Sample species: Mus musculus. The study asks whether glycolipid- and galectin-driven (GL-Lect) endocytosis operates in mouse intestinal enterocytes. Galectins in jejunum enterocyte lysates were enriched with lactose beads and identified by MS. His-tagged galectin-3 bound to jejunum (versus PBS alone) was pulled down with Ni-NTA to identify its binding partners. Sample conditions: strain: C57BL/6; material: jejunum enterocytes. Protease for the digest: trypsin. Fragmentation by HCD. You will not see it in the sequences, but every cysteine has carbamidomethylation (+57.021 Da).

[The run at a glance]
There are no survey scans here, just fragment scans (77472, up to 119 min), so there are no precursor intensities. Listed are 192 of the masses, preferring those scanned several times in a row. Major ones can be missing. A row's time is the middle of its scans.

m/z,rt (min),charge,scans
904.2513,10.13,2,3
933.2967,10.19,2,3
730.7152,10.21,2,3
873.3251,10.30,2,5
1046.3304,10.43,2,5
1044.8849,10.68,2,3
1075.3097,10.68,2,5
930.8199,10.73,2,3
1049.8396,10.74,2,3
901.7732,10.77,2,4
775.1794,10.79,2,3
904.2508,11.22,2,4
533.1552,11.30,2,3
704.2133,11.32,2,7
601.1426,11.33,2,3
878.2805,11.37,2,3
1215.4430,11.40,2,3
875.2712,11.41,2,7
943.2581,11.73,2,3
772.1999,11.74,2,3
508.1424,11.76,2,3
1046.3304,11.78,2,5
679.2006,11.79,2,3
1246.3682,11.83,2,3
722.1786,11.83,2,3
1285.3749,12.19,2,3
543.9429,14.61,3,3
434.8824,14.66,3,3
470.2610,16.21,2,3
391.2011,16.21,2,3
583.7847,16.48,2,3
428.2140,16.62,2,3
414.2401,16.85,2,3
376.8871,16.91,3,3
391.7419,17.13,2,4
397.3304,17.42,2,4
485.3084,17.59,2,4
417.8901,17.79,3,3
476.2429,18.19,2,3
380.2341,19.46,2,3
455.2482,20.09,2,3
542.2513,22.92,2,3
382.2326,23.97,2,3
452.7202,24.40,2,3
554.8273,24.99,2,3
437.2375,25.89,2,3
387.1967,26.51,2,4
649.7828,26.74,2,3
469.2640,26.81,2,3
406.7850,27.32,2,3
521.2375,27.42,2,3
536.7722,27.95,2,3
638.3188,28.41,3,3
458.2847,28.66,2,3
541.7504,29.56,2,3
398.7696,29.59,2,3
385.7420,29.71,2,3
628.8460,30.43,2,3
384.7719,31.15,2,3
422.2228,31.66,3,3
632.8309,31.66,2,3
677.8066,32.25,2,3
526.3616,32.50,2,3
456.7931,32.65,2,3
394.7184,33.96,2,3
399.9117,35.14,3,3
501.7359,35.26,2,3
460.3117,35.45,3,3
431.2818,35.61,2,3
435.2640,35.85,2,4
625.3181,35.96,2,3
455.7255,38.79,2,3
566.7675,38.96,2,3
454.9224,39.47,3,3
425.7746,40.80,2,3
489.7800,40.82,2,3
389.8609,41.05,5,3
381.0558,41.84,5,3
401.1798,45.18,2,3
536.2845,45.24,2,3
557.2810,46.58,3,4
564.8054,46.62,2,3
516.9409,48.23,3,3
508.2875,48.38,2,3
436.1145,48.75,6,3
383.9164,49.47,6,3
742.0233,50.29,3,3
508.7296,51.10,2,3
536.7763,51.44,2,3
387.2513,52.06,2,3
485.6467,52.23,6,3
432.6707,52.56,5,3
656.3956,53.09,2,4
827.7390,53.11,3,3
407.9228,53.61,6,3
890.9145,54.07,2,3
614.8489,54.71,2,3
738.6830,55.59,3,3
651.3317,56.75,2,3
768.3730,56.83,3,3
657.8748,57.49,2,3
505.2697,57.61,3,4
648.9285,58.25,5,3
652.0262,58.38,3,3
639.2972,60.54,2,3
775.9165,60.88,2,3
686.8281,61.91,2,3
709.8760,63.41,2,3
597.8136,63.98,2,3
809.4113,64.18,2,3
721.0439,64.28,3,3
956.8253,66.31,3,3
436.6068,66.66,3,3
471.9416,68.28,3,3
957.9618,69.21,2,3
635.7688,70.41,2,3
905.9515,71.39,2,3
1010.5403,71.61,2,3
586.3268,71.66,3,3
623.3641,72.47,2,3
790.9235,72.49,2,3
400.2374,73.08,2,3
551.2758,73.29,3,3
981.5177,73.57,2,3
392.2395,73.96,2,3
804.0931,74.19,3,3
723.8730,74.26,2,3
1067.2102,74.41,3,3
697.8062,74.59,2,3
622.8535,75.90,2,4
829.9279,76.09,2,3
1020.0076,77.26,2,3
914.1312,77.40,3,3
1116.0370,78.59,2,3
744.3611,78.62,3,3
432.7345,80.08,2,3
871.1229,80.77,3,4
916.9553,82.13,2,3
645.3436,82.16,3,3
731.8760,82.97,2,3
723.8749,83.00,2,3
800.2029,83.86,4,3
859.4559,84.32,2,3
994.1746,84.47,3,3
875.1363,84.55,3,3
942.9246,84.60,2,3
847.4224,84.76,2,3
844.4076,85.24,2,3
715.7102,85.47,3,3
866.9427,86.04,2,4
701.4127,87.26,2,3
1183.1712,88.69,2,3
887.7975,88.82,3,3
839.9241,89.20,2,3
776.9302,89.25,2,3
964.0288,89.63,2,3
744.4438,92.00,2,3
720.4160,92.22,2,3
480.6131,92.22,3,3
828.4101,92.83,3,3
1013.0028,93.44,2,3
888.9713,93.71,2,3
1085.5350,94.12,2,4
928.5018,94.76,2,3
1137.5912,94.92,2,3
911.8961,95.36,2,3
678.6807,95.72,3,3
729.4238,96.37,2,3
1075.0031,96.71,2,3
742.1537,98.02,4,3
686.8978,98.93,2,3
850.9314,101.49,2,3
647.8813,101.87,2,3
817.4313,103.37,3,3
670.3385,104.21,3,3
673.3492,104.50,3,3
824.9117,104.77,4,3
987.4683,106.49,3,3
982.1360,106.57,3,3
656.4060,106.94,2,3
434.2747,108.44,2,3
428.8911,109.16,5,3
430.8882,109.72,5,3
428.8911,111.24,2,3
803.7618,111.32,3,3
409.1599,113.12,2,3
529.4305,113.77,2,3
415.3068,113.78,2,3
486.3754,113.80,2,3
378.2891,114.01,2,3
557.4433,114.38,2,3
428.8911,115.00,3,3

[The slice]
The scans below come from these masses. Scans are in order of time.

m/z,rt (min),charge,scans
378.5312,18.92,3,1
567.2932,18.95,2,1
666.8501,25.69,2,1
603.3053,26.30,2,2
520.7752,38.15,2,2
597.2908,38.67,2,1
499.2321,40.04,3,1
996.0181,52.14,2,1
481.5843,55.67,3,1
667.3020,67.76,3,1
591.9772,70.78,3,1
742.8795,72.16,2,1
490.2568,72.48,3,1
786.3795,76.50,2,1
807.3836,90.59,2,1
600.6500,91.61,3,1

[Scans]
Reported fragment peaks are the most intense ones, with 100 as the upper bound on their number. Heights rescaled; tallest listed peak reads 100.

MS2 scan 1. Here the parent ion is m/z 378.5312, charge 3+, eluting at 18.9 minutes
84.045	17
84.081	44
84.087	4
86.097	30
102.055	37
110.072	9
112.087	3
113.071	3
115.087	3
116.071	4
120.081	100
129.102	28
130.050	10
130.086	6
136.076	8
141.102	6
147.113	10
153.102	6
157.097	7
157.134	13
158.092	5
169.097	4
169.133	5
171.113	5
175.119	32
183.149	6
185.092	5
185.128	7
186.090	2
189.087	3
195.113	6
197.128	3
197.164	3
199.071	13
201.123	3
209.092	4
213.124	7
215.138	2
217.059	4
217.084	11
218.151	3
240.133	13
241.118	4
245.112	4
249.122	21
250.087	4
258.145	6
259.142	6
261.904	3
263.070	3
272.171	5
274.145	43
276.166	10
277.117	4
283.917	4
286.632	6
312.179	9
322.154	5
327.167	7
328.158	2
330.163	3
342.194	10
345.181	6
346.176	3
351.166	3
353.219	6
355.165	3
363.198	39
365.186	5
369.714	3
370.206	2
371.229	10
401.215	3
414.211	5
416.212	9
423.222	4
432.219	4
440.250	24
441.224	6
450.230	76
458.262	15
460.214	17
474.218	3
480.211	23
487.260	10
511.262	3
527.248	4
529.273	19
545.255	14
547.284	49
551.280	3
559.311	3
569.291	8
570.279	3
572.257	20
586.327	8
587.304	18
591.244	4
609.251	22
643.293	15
Interpreted peaks:
y1 +R	175.119
y2 +T	276.166
y3 +S	363.198
y4 +S	450.230
y5 +P	547.284
y5^2	274.145
b2 +KE	258.145
b3 +L	371.229
b4 +S	458.262
b5 +E	587.304
y1-NH3	158.092
y2-NH3	259.142
y4-H2O	432.219
y5-H2O	529.273
b2-H2O	240.133
b2-NH3	241.118
b3-H2O	353.219
b4-H2O	440.250
b5-H2O	569.291
b5-NH3	570.279
a5	559.311
int(ELS)	330.163
Imm-E-H2O	84.045
Imm-K-NH3	84.081
Imm-L/I	86.097
Imm-E	102.055
Imm-R-NH3	112.087
ID: KELSEPSSTR (99%)

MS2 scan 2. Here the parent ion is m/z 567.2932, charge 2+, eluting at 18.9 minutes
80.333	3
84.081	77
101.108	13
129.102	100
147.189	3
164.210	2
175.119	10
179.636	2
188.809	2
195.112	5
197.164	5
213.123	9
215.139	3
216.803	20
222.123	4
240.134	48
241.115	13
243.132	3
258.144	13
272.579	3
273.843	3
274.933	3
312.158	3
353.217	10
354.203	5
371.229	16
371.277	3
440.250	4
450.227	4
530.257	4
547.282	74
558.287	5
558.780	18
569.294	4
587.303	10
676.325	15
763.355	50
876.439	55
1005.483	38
Same neutral mass as scan 1, in a different charge state and at about the same time. Recurring here: that scan's b2, b3, b5, y1, y4 and y5.
Interpreted peaks:
y1 +R	175.119
y4 +SST	450.227
y5 +P	547.282
y6 +E	676.325
y7 +S	763.355
y8 +L	876.439
y9 +E	1005.483
b2 +KE	258.144
b3 +L	371.229
b5 +SE	587.303
y5-NH3	530.257
b2-H2O	240.134
b2-NH3	241.115
b3-H2O	353.217
b3-NH3	354.203
b4-H2O	440.250
b5-H2O	569.294
a1	101.108
precursor-H2O^2	558.287
precursor-NH3^2	558.780
int(EL-CO)	215.139
int(EL)	243.132
Imm-K-NH3	84.081
ID: KELSEPSSTR (99%)

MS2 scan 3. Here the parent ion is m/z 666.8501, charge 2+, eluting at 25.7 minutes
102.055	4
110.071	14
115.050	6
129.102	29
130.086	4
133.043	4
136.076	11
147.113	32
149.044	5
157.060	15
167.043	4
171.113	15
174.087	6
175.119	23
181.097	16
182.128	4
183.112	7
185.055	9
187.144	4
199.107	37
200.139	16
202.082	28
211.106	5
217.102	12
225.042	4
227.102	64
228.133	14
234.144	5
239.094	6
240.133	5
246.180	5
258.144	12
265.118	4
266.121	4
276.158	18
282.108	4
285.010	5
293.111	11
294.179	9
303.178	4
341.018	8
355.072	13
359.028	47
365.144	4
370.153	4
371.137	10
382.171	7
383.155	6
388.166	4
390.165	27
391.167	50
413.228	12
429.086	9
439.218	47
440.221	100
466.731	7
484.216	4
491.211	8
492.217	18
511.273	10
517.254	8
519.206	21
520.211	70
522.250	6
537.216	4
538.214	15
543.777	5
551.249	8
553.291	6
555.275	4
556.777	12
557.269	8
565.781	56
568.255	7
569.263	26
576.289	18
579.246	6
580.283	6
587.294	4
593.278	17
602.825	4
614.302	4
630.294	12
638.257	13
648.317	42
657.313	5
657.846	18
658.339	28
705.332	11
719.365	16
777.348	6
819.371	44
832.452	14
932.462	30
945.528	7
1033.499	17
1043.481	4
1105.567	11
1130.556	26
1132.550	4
Interpreted peaks:
y1 +R	175.119
y3 +GA	303.178
y5 +AH	511.273
y7 +AH	719.365
y8 +L	832.452
y9 +L	945.528
y10 +C	1105.567
y10^2	553.291
y11^2 +V	602.825
b2 +QV	228.133
b3 +C	388.166
b2-NH3	211.106
b3-H2O	370.153
b3-NH3	371.137
b4-NH3	484.216
a2	200.139
precursor-H2O^2	657.846
precursor-NH3^2	658.339
Imm-H	110.071
Imm-C(cam)	133.043
ID: QVCLLAHAHGAR (90%)
Likely also present: SNPTLNEYHTR [z=2] - b2 202.082, y3 413.228, y4 576.289, y5 705.332, y6 819.371, y7 932.462, y8 1033.499, y9 1130.556

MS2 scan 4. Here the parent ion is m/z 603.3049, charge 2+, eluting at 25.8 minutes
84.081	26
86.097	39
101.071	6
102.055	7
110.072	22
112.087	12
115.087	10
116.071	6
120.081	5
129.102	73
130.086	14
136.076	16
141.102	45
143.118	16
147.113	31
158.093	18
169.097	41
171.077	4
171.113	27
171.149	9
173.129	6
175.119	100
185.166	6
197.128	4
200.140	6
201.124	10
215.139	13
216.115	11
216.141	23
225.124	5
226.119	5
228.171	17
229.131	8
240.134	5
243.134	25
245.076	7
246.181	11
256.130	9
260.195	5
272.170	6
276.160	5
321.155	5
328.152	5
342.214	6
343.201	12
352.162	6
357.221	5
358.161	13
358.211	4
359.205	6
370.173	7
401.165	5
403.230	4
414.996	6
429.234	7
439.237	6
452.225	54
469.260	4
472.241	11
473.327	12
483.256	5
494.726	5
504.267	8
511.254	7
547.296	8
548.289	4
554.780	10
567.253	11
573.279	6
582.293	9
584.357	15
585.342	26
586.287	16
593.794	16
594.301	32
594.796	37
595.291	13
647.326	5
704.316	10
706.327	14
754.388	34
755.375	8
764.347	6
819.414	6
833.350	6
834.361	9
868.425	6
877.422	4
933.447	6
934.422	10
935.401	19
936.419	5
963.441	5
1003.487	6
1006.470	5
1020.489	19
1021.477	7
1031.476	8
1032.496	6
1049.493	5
Interpreted peaks:
y1 +R	175.119
y3 +NY	452.225
y4 +D	567.253
y9^2	554.780
b2 +[+26.0157]-AA	169.097
b3 +S	256.130
b4 +N	370.173
b5 +L	483.256
b7 +RD	754.388
b8 +N	868.425
y1-NH3	158.093
y2-NH3	321.155
y5-NH3	706.327
y6-NH3	819.414
y7-NH3	933.447
y8-NH3	1020.489
b4-H2O	352.162
a2	141.102
precursor-H2O^2	594.301
precursor-NH3^2	594.796
Imm-L/I	86.097
Imm-R-NH3	112.087
Imm-Y	136.076
ID: [+26.0157]-AASNLRDNYR (85%)

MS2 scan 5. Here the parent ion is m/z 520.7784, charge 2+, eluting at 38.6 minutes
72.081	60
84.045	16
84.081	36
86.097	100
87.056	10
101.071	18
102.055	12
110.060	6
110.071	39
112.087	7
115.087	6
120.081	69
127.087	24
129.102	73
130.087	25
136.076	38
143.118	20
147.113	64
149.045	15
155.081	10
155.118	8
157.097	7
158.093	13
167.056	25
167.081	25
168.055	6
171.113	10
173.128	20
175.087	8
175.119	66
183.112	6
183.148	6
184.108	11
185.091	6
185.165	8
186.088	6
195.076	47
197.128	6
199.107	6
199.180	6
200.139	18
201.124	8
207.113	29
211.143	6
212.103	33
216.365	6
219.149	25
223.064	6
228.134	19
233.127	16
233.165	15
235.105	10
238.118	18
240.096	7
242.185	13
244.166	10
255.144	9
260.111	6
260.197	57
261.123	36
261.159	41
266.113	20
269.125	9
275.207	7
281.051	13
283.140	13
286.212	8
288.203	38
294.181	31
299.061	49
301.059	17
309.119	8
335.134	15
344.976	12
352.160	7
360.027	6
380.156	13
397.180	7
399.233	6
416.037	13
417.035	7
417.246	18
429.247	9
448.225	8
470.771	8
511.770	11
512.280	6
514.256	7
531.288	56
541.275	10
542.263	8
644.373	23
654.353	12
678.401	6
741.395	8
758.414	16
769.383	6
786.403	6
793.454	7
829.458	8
Interpreted peaks:
y1 +R	175.119
y2 +I	288.203
y3 +E	417.246
y4 +N	531.288
y5 +I	644.373
y6 +N	758.414
y7 +A	829.458
b1 +[+26.0157]-Q	155.081
b2 +G	212.103
b3 +A	283.140
b4 +N	397.180
y1-NH3	158.093
y3-H2O	399.233
y4-NH3	514.256
y6-NH3	741.395
b2-NH3	195.076
b3-NH3	266.113
b4-NH3	380.156
a1	127.087
a2	184.108
a3	255.144
precursor-H2O^2	511.770
Imm-E-H2O	84.045
Imm-L/I	86.097
Imm-N	87.056
Imm-Q	101.071
Imm-E	102.055
Imm-R-NH3	112.087
ID: [+26.0157]-QGANINEIR (90%)

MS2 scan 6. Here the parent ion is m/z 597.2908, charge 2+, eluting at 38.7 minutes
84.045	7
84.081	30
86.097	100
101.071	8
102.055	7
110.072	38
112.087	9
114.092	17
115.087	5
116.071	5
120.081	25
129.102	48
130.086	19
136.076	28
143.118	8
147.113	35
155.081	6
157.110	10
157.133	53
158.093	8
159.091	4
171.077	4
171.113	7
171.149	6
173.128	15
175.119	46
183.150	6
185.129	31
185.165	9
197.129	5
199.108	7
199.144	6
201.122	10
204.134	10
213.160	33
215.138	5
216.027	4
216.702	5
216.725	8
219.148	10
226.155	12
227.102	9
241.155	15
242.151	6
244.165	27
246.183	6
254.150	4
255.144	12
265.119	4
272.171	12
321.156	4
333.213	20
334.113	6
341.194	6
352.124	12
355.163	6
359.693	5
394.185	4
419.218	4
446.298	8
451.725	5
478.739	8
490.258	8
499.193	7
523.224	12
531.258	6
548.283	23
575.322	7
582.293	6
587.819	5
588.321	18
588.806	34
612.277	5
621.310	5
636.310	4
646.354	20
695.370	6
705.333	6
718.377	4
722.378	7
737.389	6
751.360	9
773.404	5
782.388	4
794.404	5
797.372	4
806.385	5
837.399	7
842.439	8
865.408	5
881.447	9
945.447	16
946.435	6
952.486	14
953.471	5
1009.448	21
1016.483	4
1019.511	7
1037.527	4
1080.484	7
Interpreted peaks:
y1 +K	147.113
y2 +V	246.183
y3 +S	333.213
y4 +I	446.298
y6 +M[+15.9949]E	722.378
y7 +D	837.399
y9 +GD	1009.448
y10 +A	1080.484
b2 +LA	185.129
b3 +G	242.151
y1-H2O	129.102
y1-NH3	130.086
y7-CH4SO	773.404
y9-CH4SO	945.447
b8-CH4SO	797.372
a2	157.133
Imm-E-H2O	84.045
Imm-K-NH3	84.081
Imm-L/I	86.097
Imm-E	102.055
ID: LAGDDM[+15.9949]EISVK (99%)
Likely also present: RYLDGLTAER [z=2] - y1 175.119, b4 548.283, y6 646.354, b9 1019.511, y9 1037.527

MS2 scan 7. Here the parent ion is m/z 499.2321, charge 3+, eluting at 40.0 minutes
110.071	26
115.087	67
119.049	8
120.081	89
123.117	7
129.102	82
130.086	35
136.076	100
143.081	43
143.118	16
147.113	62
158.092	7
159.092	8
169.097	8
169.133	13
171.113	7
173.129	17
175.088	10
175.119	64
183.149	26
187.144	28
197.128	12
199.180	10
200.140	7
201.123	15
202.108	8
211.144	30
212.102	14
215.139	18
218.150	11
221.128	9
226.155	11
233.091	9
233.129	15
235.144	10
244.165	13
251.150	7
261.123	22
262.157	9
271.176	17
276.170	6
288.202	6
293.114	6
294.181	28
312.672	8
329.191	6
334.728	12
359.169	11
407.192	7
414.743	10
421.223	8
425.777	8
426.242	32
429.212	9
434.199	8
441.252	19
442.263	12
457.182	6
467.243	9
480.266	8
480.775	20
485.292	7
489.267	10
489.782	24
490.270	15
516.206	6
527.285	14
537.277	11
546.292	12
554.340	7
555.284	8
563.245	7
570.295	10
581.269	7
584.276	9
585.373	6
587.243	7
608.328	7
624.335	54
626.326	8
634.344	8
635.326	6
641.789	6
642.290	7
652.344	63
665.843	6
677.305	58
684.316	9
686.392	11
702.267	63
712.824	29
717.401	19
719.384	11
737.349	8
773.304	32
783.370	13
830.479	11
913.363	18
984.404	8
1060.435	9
Interpreted peaks:
y1 +K	147.113
y2 +F	294.181
y3 +F	441.252
y3^2	221.128
y5 +PN	652.344
y9^2	584.276
y10^2 +D	641.789
y11^2 +A	677.305
y12^2 +A	712.824
b2 +AA	143.081
y1-H2O	129.102
y1-NH3	130.086
y2-H2O	276.170
y5-NH3	635.326
a2	115.087
int(PNF)	359.169
int(DRED)	516.206
Imm-F	120.081
y10^2 isotope	642.290
ID: AAADREDDPNFFK (99%)

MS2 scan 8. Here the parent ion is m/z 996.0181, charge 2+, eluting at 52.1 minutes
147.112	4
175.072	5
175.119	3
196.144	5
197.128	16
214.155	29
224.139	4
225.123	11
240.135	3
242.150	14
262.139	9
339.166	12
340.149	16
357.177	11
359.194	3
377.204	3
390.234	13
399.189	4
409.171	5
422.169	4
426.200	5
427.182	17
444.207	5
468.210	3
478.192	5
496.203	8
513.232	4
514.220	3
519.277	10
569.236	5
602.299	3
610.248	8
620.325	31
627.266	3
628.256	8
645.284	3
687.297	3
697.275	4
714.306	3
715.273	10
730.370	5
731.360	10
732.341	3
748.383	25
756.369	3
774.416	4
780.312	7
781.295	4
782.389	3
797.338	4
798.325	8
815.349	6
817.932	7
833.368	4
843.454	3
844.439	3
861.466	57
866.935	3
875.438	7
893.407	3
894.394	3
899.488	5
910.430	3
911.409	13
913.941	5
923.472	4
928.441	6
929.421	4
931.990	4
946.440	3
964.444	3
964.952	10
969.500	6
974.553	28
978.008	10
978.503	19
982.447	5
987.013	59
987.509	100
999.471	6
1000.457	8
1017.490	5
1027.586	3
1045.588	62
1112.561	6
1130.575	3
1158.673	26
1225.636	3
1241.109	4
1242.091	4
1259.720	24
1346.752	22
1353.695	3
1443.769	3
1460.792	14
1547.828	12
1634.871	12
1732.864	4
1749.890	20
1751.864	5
Interpreted peaks:
y1 +K	147.112
y2 +D	262.139
y3 +K	390.234
y4 +E	519.277
y5 +T	620.325
y6 +Q	748.383
y7 +L	861.466
y8 +I	974.553
y9 +A	1045.588
y10 +I	1158.673
y11 +T	1259.720
y12 +S	1346.752
y13 +N	1460.792
y14 +S	1547.828
y14^2	774.416
y15 +S	1634.871
y15^2	817.932
y16 +D	1749.890
y16^2	875.438
y17^2 +L	931.990
b2 +QL	242.150
b3 +D	357.177
b4 +S	444.207
b6 +SN	645.284
b8 +ST	833.368
b9 +I	946.440
b10 +A	1017.490
b11 +I	1130.575
y6-H2O	730.370
y6-NH3	731.360
y7-H2O	843.454
y7-NH3	844.439
y9-H2O	1027.586
y13-NH3	1443.769
y16-NH3	1732.864
y16-NH3^2	866.935
y17-NH3^2	923.472
b2-H2O	224.139
b2-NH3	225.123
b3-H2O	339.166
b3-NH3	340.149
b4-H2O	426.200
b4-NH3	427.182
b5-H2O	513.232
b5-NH3	514.220
b6-H2O	627.266
b6-NH3	628.256
b7-H2O	714.306
b8-H2O	815.349
b9-H2O	928.441
b9-NH3	929.421
b10-H2O	999.471
b10-NH3	1000.457
b11-H2O	1112.561
b12-H2O	1225.636
b13-H2O	1353.695
a2	214.155
precursor-H2O^2	987.013
precursor-NH3^2	987.509
int(SS)	175.072
int(TEK)	359.194
ID: QLDSSNSTIAILQTEKDK (99%)

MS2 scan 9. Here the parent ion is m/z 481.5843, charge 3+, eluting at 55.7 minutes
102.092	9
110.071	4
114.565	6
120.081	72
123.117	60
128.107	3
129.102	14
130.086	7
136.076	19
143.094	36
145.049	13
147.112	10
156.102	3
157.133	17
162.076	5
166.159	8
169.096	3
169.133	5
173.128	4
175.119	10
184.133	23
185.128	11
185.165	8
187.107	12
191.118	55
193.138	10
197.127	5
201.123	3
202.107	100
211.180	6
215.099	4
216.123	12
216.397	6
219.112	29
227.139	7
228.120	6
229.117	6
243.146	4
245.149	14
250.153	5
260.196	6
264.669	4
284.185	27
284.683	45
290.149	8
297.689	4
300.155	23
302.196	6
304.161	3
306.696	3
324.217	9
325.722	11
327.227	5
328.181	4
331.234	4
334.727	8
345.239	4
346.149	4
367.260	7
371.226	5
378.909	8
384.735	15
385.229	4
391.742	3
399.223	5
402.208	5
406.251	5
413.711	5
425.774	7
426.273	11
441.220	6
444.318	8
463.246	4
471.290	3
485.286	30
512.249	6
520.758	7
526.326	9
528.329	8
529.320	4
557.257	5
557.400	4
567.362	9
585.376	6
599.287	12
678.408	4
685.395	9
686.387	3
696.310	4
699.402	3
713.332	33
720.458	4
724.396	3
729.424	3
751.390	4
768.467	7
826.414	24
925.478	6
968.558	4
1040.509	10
Interpreted peaks:
y1 +R	175.119
y2 +E	304.161
y3 +H	441.220
y5 +SA	599.287
y6 +N	713.332
y7 +I	826.414
y7^2	413.711
y8 +V	925.478
y8^2	463.246
y9 +D	1040.509
y9^2	520.758
b2 +AF	219.112
b3 +A	290.149
y6-NH3	696.310
a2	191.118
int(ALD)	300.155
int(ALDV)	399.223
Imm-H	110.071
Imm-F	120.081
ID: AFALDVINSAHER (99%)

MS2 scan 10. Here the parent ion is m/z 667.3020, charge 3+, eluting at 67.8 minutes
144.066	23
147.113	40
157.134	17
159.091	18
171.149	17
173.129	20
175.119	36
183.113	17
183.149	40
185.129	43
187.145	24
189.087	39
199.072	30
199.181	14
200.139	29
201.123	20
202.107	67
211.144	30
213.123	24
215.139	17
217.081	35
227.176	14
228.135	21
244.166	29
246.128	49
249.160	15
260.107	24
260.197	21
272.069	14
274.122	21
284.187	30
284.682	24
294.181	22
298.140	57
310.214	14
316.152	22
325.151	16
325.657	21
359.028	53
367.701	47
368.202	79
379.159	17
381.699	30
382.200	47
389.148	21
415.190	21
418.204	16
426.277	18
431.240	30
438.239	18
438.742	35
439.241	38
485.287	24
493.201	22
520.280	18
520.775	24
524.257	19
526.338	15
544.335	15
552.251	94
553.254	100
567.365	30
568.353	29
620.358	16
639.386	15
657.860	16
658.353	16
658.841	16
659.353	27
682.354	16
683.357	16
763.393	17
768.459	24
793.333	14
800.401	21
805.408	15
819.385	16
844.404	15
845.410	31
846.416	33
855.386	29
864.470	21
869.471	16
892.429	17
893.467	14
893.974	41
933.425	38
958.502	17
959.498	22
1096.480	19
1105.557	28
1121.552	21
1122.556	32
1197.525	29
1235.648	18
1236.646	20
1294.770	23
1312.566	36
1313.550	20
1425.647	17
Interpreted peaks:
y1 +K	147.113
y2 +F	294.181
y3 +H	431.240
y5 +DL	659.353
y6 +C	819.385
y7 +N	933.425
y8 +Y	1096.480
y9 +T	1197.525
y10 +D	1312.566
y11 +L	1425.647
y12^2 +C	793.333
b2 +DT	217.081
b3 +V	316.152
b2-H2O	199.072
b3-H2O	298.140
a2	189.087
ID: DTVVCLDTYNCDLHFK (99%)

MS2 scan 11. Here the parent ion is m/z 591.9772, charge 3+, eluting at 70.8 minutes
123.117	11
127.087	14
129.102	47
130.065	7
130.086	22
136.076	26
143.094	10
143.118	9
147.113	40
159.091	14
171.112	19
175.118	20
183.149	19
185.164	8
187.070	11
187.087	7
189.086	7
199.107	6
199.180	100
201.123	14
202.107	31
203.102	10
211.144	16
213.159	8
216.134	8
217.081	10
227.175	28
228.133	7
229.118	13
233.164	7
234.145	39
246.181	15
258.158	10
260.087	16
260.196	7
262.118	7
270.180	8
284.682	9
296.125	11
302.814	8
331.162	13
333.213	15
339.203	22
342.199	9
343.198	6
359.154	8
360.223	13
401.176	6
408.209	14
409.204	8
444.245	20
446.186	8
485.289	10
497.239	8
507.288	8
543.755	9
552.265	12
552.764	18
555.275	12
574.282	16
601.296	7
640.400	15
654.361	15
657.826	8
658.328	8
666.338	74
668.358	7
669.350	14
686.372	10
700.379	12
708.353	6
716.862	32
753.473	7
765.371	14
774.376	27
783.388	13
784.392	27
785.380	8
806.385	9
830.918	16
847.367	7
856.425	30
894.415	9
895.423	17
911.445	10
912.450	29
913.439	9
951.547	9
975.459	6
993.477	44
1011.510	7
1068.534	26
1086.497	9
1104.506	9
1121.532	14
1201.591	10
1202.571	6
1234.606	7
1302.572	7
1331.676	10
Interpreted peaks:
y1 +K	147.113
y2 +V	246.181
y3 +N	360.223
y4 +F	507.288
y5 +F	654.361
y7 +SD	856.425
y8 +H	993.477
y8^2	497.239
y9 +Q	1121.532
y10 +L	1234.606
y11 +P	1331.676
y11^2	666.338
y12^2 +T	716.862
y13^2 +D	774.376
y14^2 +L	830.918
b2 +IL	227.175
b3 +D	342.199
y1-H2O	129.102
y1-NH3	130.086
y3-NH3	343.198
y8-H2O	975.459
y9-NH3	1104.506
y9-NH3^2	552.764
y11-NH3^2	657.826
y12-NH3^2	708.353
y13-H2O^2	765.371
b10-NH3^2	552.265
a2	199.180
int(PLQ)	339.203
y11-NH3^2 isotope	658.328
ID: ILDTPLQHSDFFNVK (99%)
Likely also present: LGVQDLFSSSK [z=2] - b2 171.112, y2 234.145, b3 270.180, y4 408.209, y5 555.275, y6 668.358, y7 783.388, y8 911.445

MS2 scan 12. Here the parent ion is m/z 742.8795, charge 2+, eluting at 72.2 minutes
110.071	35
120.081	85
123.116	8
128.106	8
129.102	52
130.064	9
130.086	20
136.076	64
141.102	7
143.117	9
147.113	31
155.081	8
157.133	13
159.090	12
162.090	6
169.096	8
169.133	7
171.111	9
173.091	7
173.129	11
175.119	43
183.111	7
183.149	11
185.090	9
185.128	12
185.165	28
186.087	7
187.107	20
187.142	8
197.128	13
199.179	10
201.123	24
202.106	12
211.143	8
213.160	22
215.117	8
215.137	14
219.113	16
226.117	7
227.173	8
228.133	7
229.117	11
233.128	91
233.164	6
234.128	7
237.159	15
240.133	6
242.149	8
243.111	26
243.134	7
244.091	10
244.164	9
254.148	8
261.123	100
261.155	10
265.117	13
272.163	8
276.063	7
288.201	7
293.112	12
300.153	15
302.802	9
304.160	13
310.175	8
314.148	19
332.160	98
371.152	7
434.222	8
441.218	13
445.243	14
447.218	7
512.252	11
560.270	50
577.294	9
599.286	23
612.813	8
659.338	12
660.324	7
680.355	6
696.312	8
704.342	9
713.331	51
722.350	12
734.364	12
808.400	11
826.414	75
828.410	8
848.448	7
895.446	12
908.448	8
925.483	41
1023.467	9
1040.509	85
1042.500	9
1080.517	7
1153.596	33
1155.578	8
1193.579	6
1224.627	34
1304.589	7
Compared with scan 9, this peptide measures about 42.01 Da heavier. Shared peaks include scan 9's y1, y2, y3, y5, y6, y7, y8 and y9. Moved by the same mass: scan 9's b2 to 261.123, b3 to 332.160.
Interpreted peaks:
y1 +R	175.119
y2 +E	304.160
y3 +H	441.218
y4 +A	512.252
y5 +S	599.286
y6 +N	713.331
y7 +I	826.414
y8 +V	925.483
y9 +D	1040.509
y10 +L	1153.596
y10^2	577.294
y11 +A	1224.627
y11^2	612.813
b2 +[+42.0106]-AF	261.123
b3 +A	332.160
b4 +L	445.243
b5 +D	560.270
b6 +V	659.338
y6-NH3	696.312
y7-H2O	808.400
y8-NH3	908.448
b2-H2O	243.111
b3-H2O	314.148
a2	233.128
precursor-NH3^2	734.364
int(AL-CO)	157.133
int(AL)	185.128
int(VI-CO)	185.165
int(LD-CO)	201.123
int(VI)	213.160
int(FA)	219.113
int(IN)	228.133
int(LD)	229.117
int(ALD)	300.153
Imm-H	110.071
Imm-F	120.081
ID: [+42.0106]-AFALDVINSAHER (85%)

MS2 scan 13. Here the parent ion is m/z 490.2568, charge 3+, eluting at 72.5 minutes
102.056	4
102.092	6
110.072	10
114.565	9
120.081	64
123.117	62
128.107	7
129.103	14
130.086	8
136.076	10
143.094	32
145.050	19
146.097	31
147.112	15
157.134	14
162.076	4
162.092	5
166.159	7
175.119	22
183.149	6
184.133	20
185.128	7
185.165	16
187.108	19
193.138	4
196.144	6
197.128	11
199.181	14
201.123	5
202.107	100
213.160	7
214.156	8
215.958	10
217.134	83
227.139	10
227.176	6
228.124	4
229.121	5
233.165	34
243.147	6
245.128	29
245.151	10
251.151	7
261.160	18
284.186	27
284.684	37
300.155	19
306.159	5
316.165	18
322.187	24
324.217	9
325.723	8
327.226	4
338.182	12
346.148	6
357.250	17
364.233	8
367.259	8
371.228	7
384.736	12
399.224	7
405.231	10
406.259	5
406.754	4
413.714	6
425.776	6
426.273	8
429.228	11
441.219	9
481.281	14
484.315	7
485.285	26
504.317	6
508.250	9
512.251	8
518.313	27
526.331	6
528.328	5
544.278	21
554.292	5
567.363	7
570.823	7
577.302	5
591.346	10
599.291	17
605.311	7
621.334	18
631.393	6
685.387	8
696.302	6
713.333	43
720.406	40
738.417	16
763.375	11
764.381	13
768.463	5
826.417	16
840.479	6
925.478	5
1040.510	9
Compared with scan 9, this peptide measures about 26.02 Da heavier. The peaks in common include scan 9's y1, y3, y5, y6, y7, y7^2, y8 and y9. Moved by the same mass: that scan's b2 to 245.128, b3 to 316.165.
Interpreted peaks:
y1 +R	175.119
y3 +HE	441.219
y4 +A	512.251
y5 +S	599.291
y6 +N	713.333
y7 +I	826.417
y7^2	413.714
y8 +V	925.478
y9 +D	1040.510
y10^2 +L	577.302
b2 +[+26.0157]-AF	245.128
b3 +A	316.165
b5 +LD	544.278
y6-NH3	696.302
b7-H2O	738.417
a2	217.134
int(ALD)	300.155
int(ALDV)	399.224
Imm-E	102.056
Imm-H	110.072
Imm-F	120.081
ID: [+26.0157]-AFALDVINSAHER (85%)

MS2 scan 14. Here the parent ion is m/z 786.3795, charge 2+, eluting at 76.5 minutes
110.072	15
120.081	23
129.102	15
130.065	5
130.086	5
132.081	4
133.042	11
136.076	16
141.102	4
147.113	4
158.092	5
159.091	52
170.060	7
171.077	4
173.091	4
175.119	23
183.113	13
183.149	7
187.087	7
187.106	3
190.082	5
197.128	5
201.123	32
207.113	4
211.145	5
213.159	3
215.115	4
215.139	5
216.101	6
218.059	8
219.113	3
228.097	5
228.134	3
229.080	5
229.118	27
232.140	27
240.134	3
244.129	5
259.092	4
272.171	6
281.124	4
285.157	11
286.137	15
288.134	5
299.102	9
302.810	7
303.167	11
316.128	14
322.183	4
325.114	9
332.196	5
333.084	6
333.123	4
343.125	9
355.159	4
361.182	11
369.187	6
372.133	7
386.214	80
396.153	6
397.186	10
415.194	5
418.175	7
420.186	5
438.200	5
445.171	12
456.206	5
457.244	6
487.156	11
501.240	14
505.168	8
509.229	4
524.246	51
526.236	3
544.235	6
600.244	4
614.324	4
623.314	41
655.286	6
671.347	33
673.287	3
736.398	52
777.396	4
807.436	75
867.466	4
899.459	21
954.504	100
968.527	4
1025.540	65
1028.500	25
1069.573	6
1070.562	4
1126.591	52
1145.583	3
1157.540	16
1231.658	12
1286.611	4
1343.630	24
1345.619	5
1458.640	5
Interpreted peaks:
y1 +R	175.119
y2 +G	232.140
y3 +E	361.182
y4 +Y	524.246
y5 +V	623.314
y6 +L	736.398
y7 +A	807.436
y8 +F	954.504
y9 +A	1025.540
y10 +T	1126.591
y11 +C	1286.611
y12 +G	1343.630
b2 +LD	229.118
b3 +G	286.137
y1-NH3	158.092
y2-NH3	215.115
b6-H2O	600.244
a2	201.123
int(TA)	173.091
int(LV)	213.159
int(GC)	218.059
int(AF)	219.113
int(FAL)	332.196
int(DGC)	333.084
int(CTA)	333.123
Imm-F	120.081
Imm-C(cam)	133.042
Imm-Y	136.076
ID: LDGCTAFALVYEGR (99%)

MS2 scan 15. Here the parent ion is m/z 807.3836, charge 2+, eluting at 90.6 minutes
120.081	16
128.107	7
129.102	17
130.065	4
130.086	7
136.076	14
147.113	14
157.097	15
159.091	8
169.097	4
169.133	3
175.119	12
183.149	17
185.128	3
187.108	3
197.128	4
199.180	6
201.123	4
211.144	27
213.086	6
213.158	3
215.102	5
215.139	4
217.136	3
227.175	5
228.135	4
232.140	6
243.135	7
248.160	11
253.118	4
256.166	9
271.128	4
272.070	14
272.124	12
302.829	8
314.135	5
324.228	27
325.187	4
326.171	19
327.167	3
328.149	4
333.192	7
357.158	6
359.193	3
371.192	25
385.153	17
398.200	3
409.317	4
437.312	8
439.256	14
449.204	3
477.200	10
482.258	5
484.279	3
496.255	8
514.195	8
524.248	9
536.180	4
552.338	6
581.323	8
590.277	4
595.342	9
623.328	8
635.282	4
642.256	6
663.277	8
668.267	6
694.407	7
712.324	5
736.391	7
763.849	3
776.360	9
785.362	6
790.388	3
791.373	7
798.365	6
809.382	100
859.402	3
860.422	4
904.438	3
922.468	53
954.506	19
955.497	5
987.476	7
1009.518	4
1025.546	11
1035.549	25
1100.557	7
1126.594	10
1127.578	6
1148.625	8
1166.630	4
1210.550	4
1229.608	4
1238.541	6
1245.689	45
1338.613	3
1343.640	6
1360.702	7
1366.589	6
Compared with scan 14, the neutral mass is about 42.01 Da heavier. The peaks in common include that scan's y1, y2, y4, y6, y8, y9, y10 and y12. Shifted by that mass: scan 14's b2 to 271.128, b3 to 328.149.
Interpreted peaks:
y1 +R	175.119
y2 +G	232.140
y4 +YE	524.248
y6 +LV	736.391
y8 +FA	954.506
y9 +A	1025.546
y10 +T	1126.594
y12 +GC	1343.640
b2 +[+42.0106]-LD	271.128
b3 +G	328.149
b2-H2O	253.118
b6-H2O	642.256
a1	128.107
a2	243.135
precursor-H2O^2	798.365
Imm-F	120.081
Imm-Y	136.076
ID: [+42.0106]-LDGCTAFALVYEGR (70%)

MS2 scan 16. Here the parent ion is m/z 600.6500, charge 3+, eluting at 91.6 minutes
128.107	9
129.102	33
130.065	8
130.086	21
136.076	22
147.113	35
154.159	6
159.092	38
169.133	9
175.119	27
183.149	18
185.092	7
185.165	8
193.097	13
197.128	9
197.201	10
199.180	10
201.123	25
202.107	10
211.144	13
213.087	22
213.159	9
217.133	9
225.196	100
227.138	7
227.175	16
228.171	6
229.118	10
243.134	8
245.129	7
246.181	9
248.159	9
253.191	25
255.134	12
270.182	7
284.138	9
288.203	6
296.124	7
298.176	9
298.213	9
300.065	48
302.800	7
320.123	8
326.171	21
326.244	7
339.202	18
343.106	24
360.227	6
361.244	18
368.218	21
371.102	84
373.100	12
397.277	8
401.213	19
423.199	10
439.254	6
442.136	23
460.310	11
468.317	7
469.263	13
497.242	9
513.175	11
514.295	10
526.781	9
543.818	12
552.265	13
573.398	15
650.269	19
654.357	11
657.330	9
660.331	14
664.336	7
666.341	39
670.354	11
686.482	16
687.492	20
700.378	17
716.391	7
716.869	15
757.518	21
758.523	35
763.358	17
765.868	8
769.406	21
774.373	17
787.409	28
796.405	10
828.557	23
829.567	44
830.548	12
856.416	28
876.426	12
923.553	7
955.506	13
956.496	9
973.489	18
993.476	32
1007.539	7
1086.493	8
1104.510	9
Compared with scan 11, this peptide measures about 26.02 Da heavier. Recurring here: that scan's y3, y5, y7, y8, y8^2, y11^2, y12^2 and y13^2. Moved by the same mass: scan 11's b2 to 253.191, b3 to 368.218.
Interpreted peaks:
y1 +K	147.113
y2 +V	246.181
y3 +N	360.227
y5 +FF	654.357
y7 +SD	856.416
y8 +H	993.476
y8^2	497.242
y11^2 +PLQ	666.341
y12^2 +T	716.869
y13^2 +D	774.373
b2 +[+26.0157]-IL	253.191
b3 +D	368.218
b4 +T	469.263
y1-H2O	129.102
y1-NH3	130.086
y2-H2O	228.171
y9-NH3	1104.510
y9-H2O^2	552.265
y11-H2O^2	657.330
y13-NH3^2	765.868
a2	225.196
int(PLQ)	339.202
ID: [+26.0157]-ILDTPLQHSDFFNVK (85%)

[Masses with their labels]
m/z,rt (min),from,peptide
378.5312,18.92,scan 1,KELSEPSSTR
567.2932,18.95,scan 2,KELSEPSSTR
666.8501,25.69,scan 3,QVCLLAHAHGAR
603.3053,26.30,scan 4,[+26.0157]-AASNLRDNYR
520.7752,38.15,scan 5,[+26.0157]-QGANINEIR
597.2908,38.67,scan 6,LAGDDM[+15.9949]EISVK
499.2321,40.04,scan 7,AAADREDDPNFFK
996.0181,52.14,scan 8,QLDSSNSTIAILQTEKDK
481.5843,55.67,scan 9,AFALDVINSAHER
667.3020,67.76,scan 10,DTVVCLDTYNCDLHFK
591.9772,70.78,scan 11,ILDTPLQHSDFFNVK
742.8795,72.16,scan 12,[+42.0106]-AFALDVINSAHER
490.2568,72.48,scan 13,[+26.0157]-AFALDVINSAHER
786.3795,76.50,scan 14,LDGCTAFALVYEGR
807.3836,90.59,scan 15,[+42.0106]-LDGCTAFALVYEGR (uncertain)
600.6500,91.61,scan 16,[+26.0157]-ILDTPLQHSDFFNVK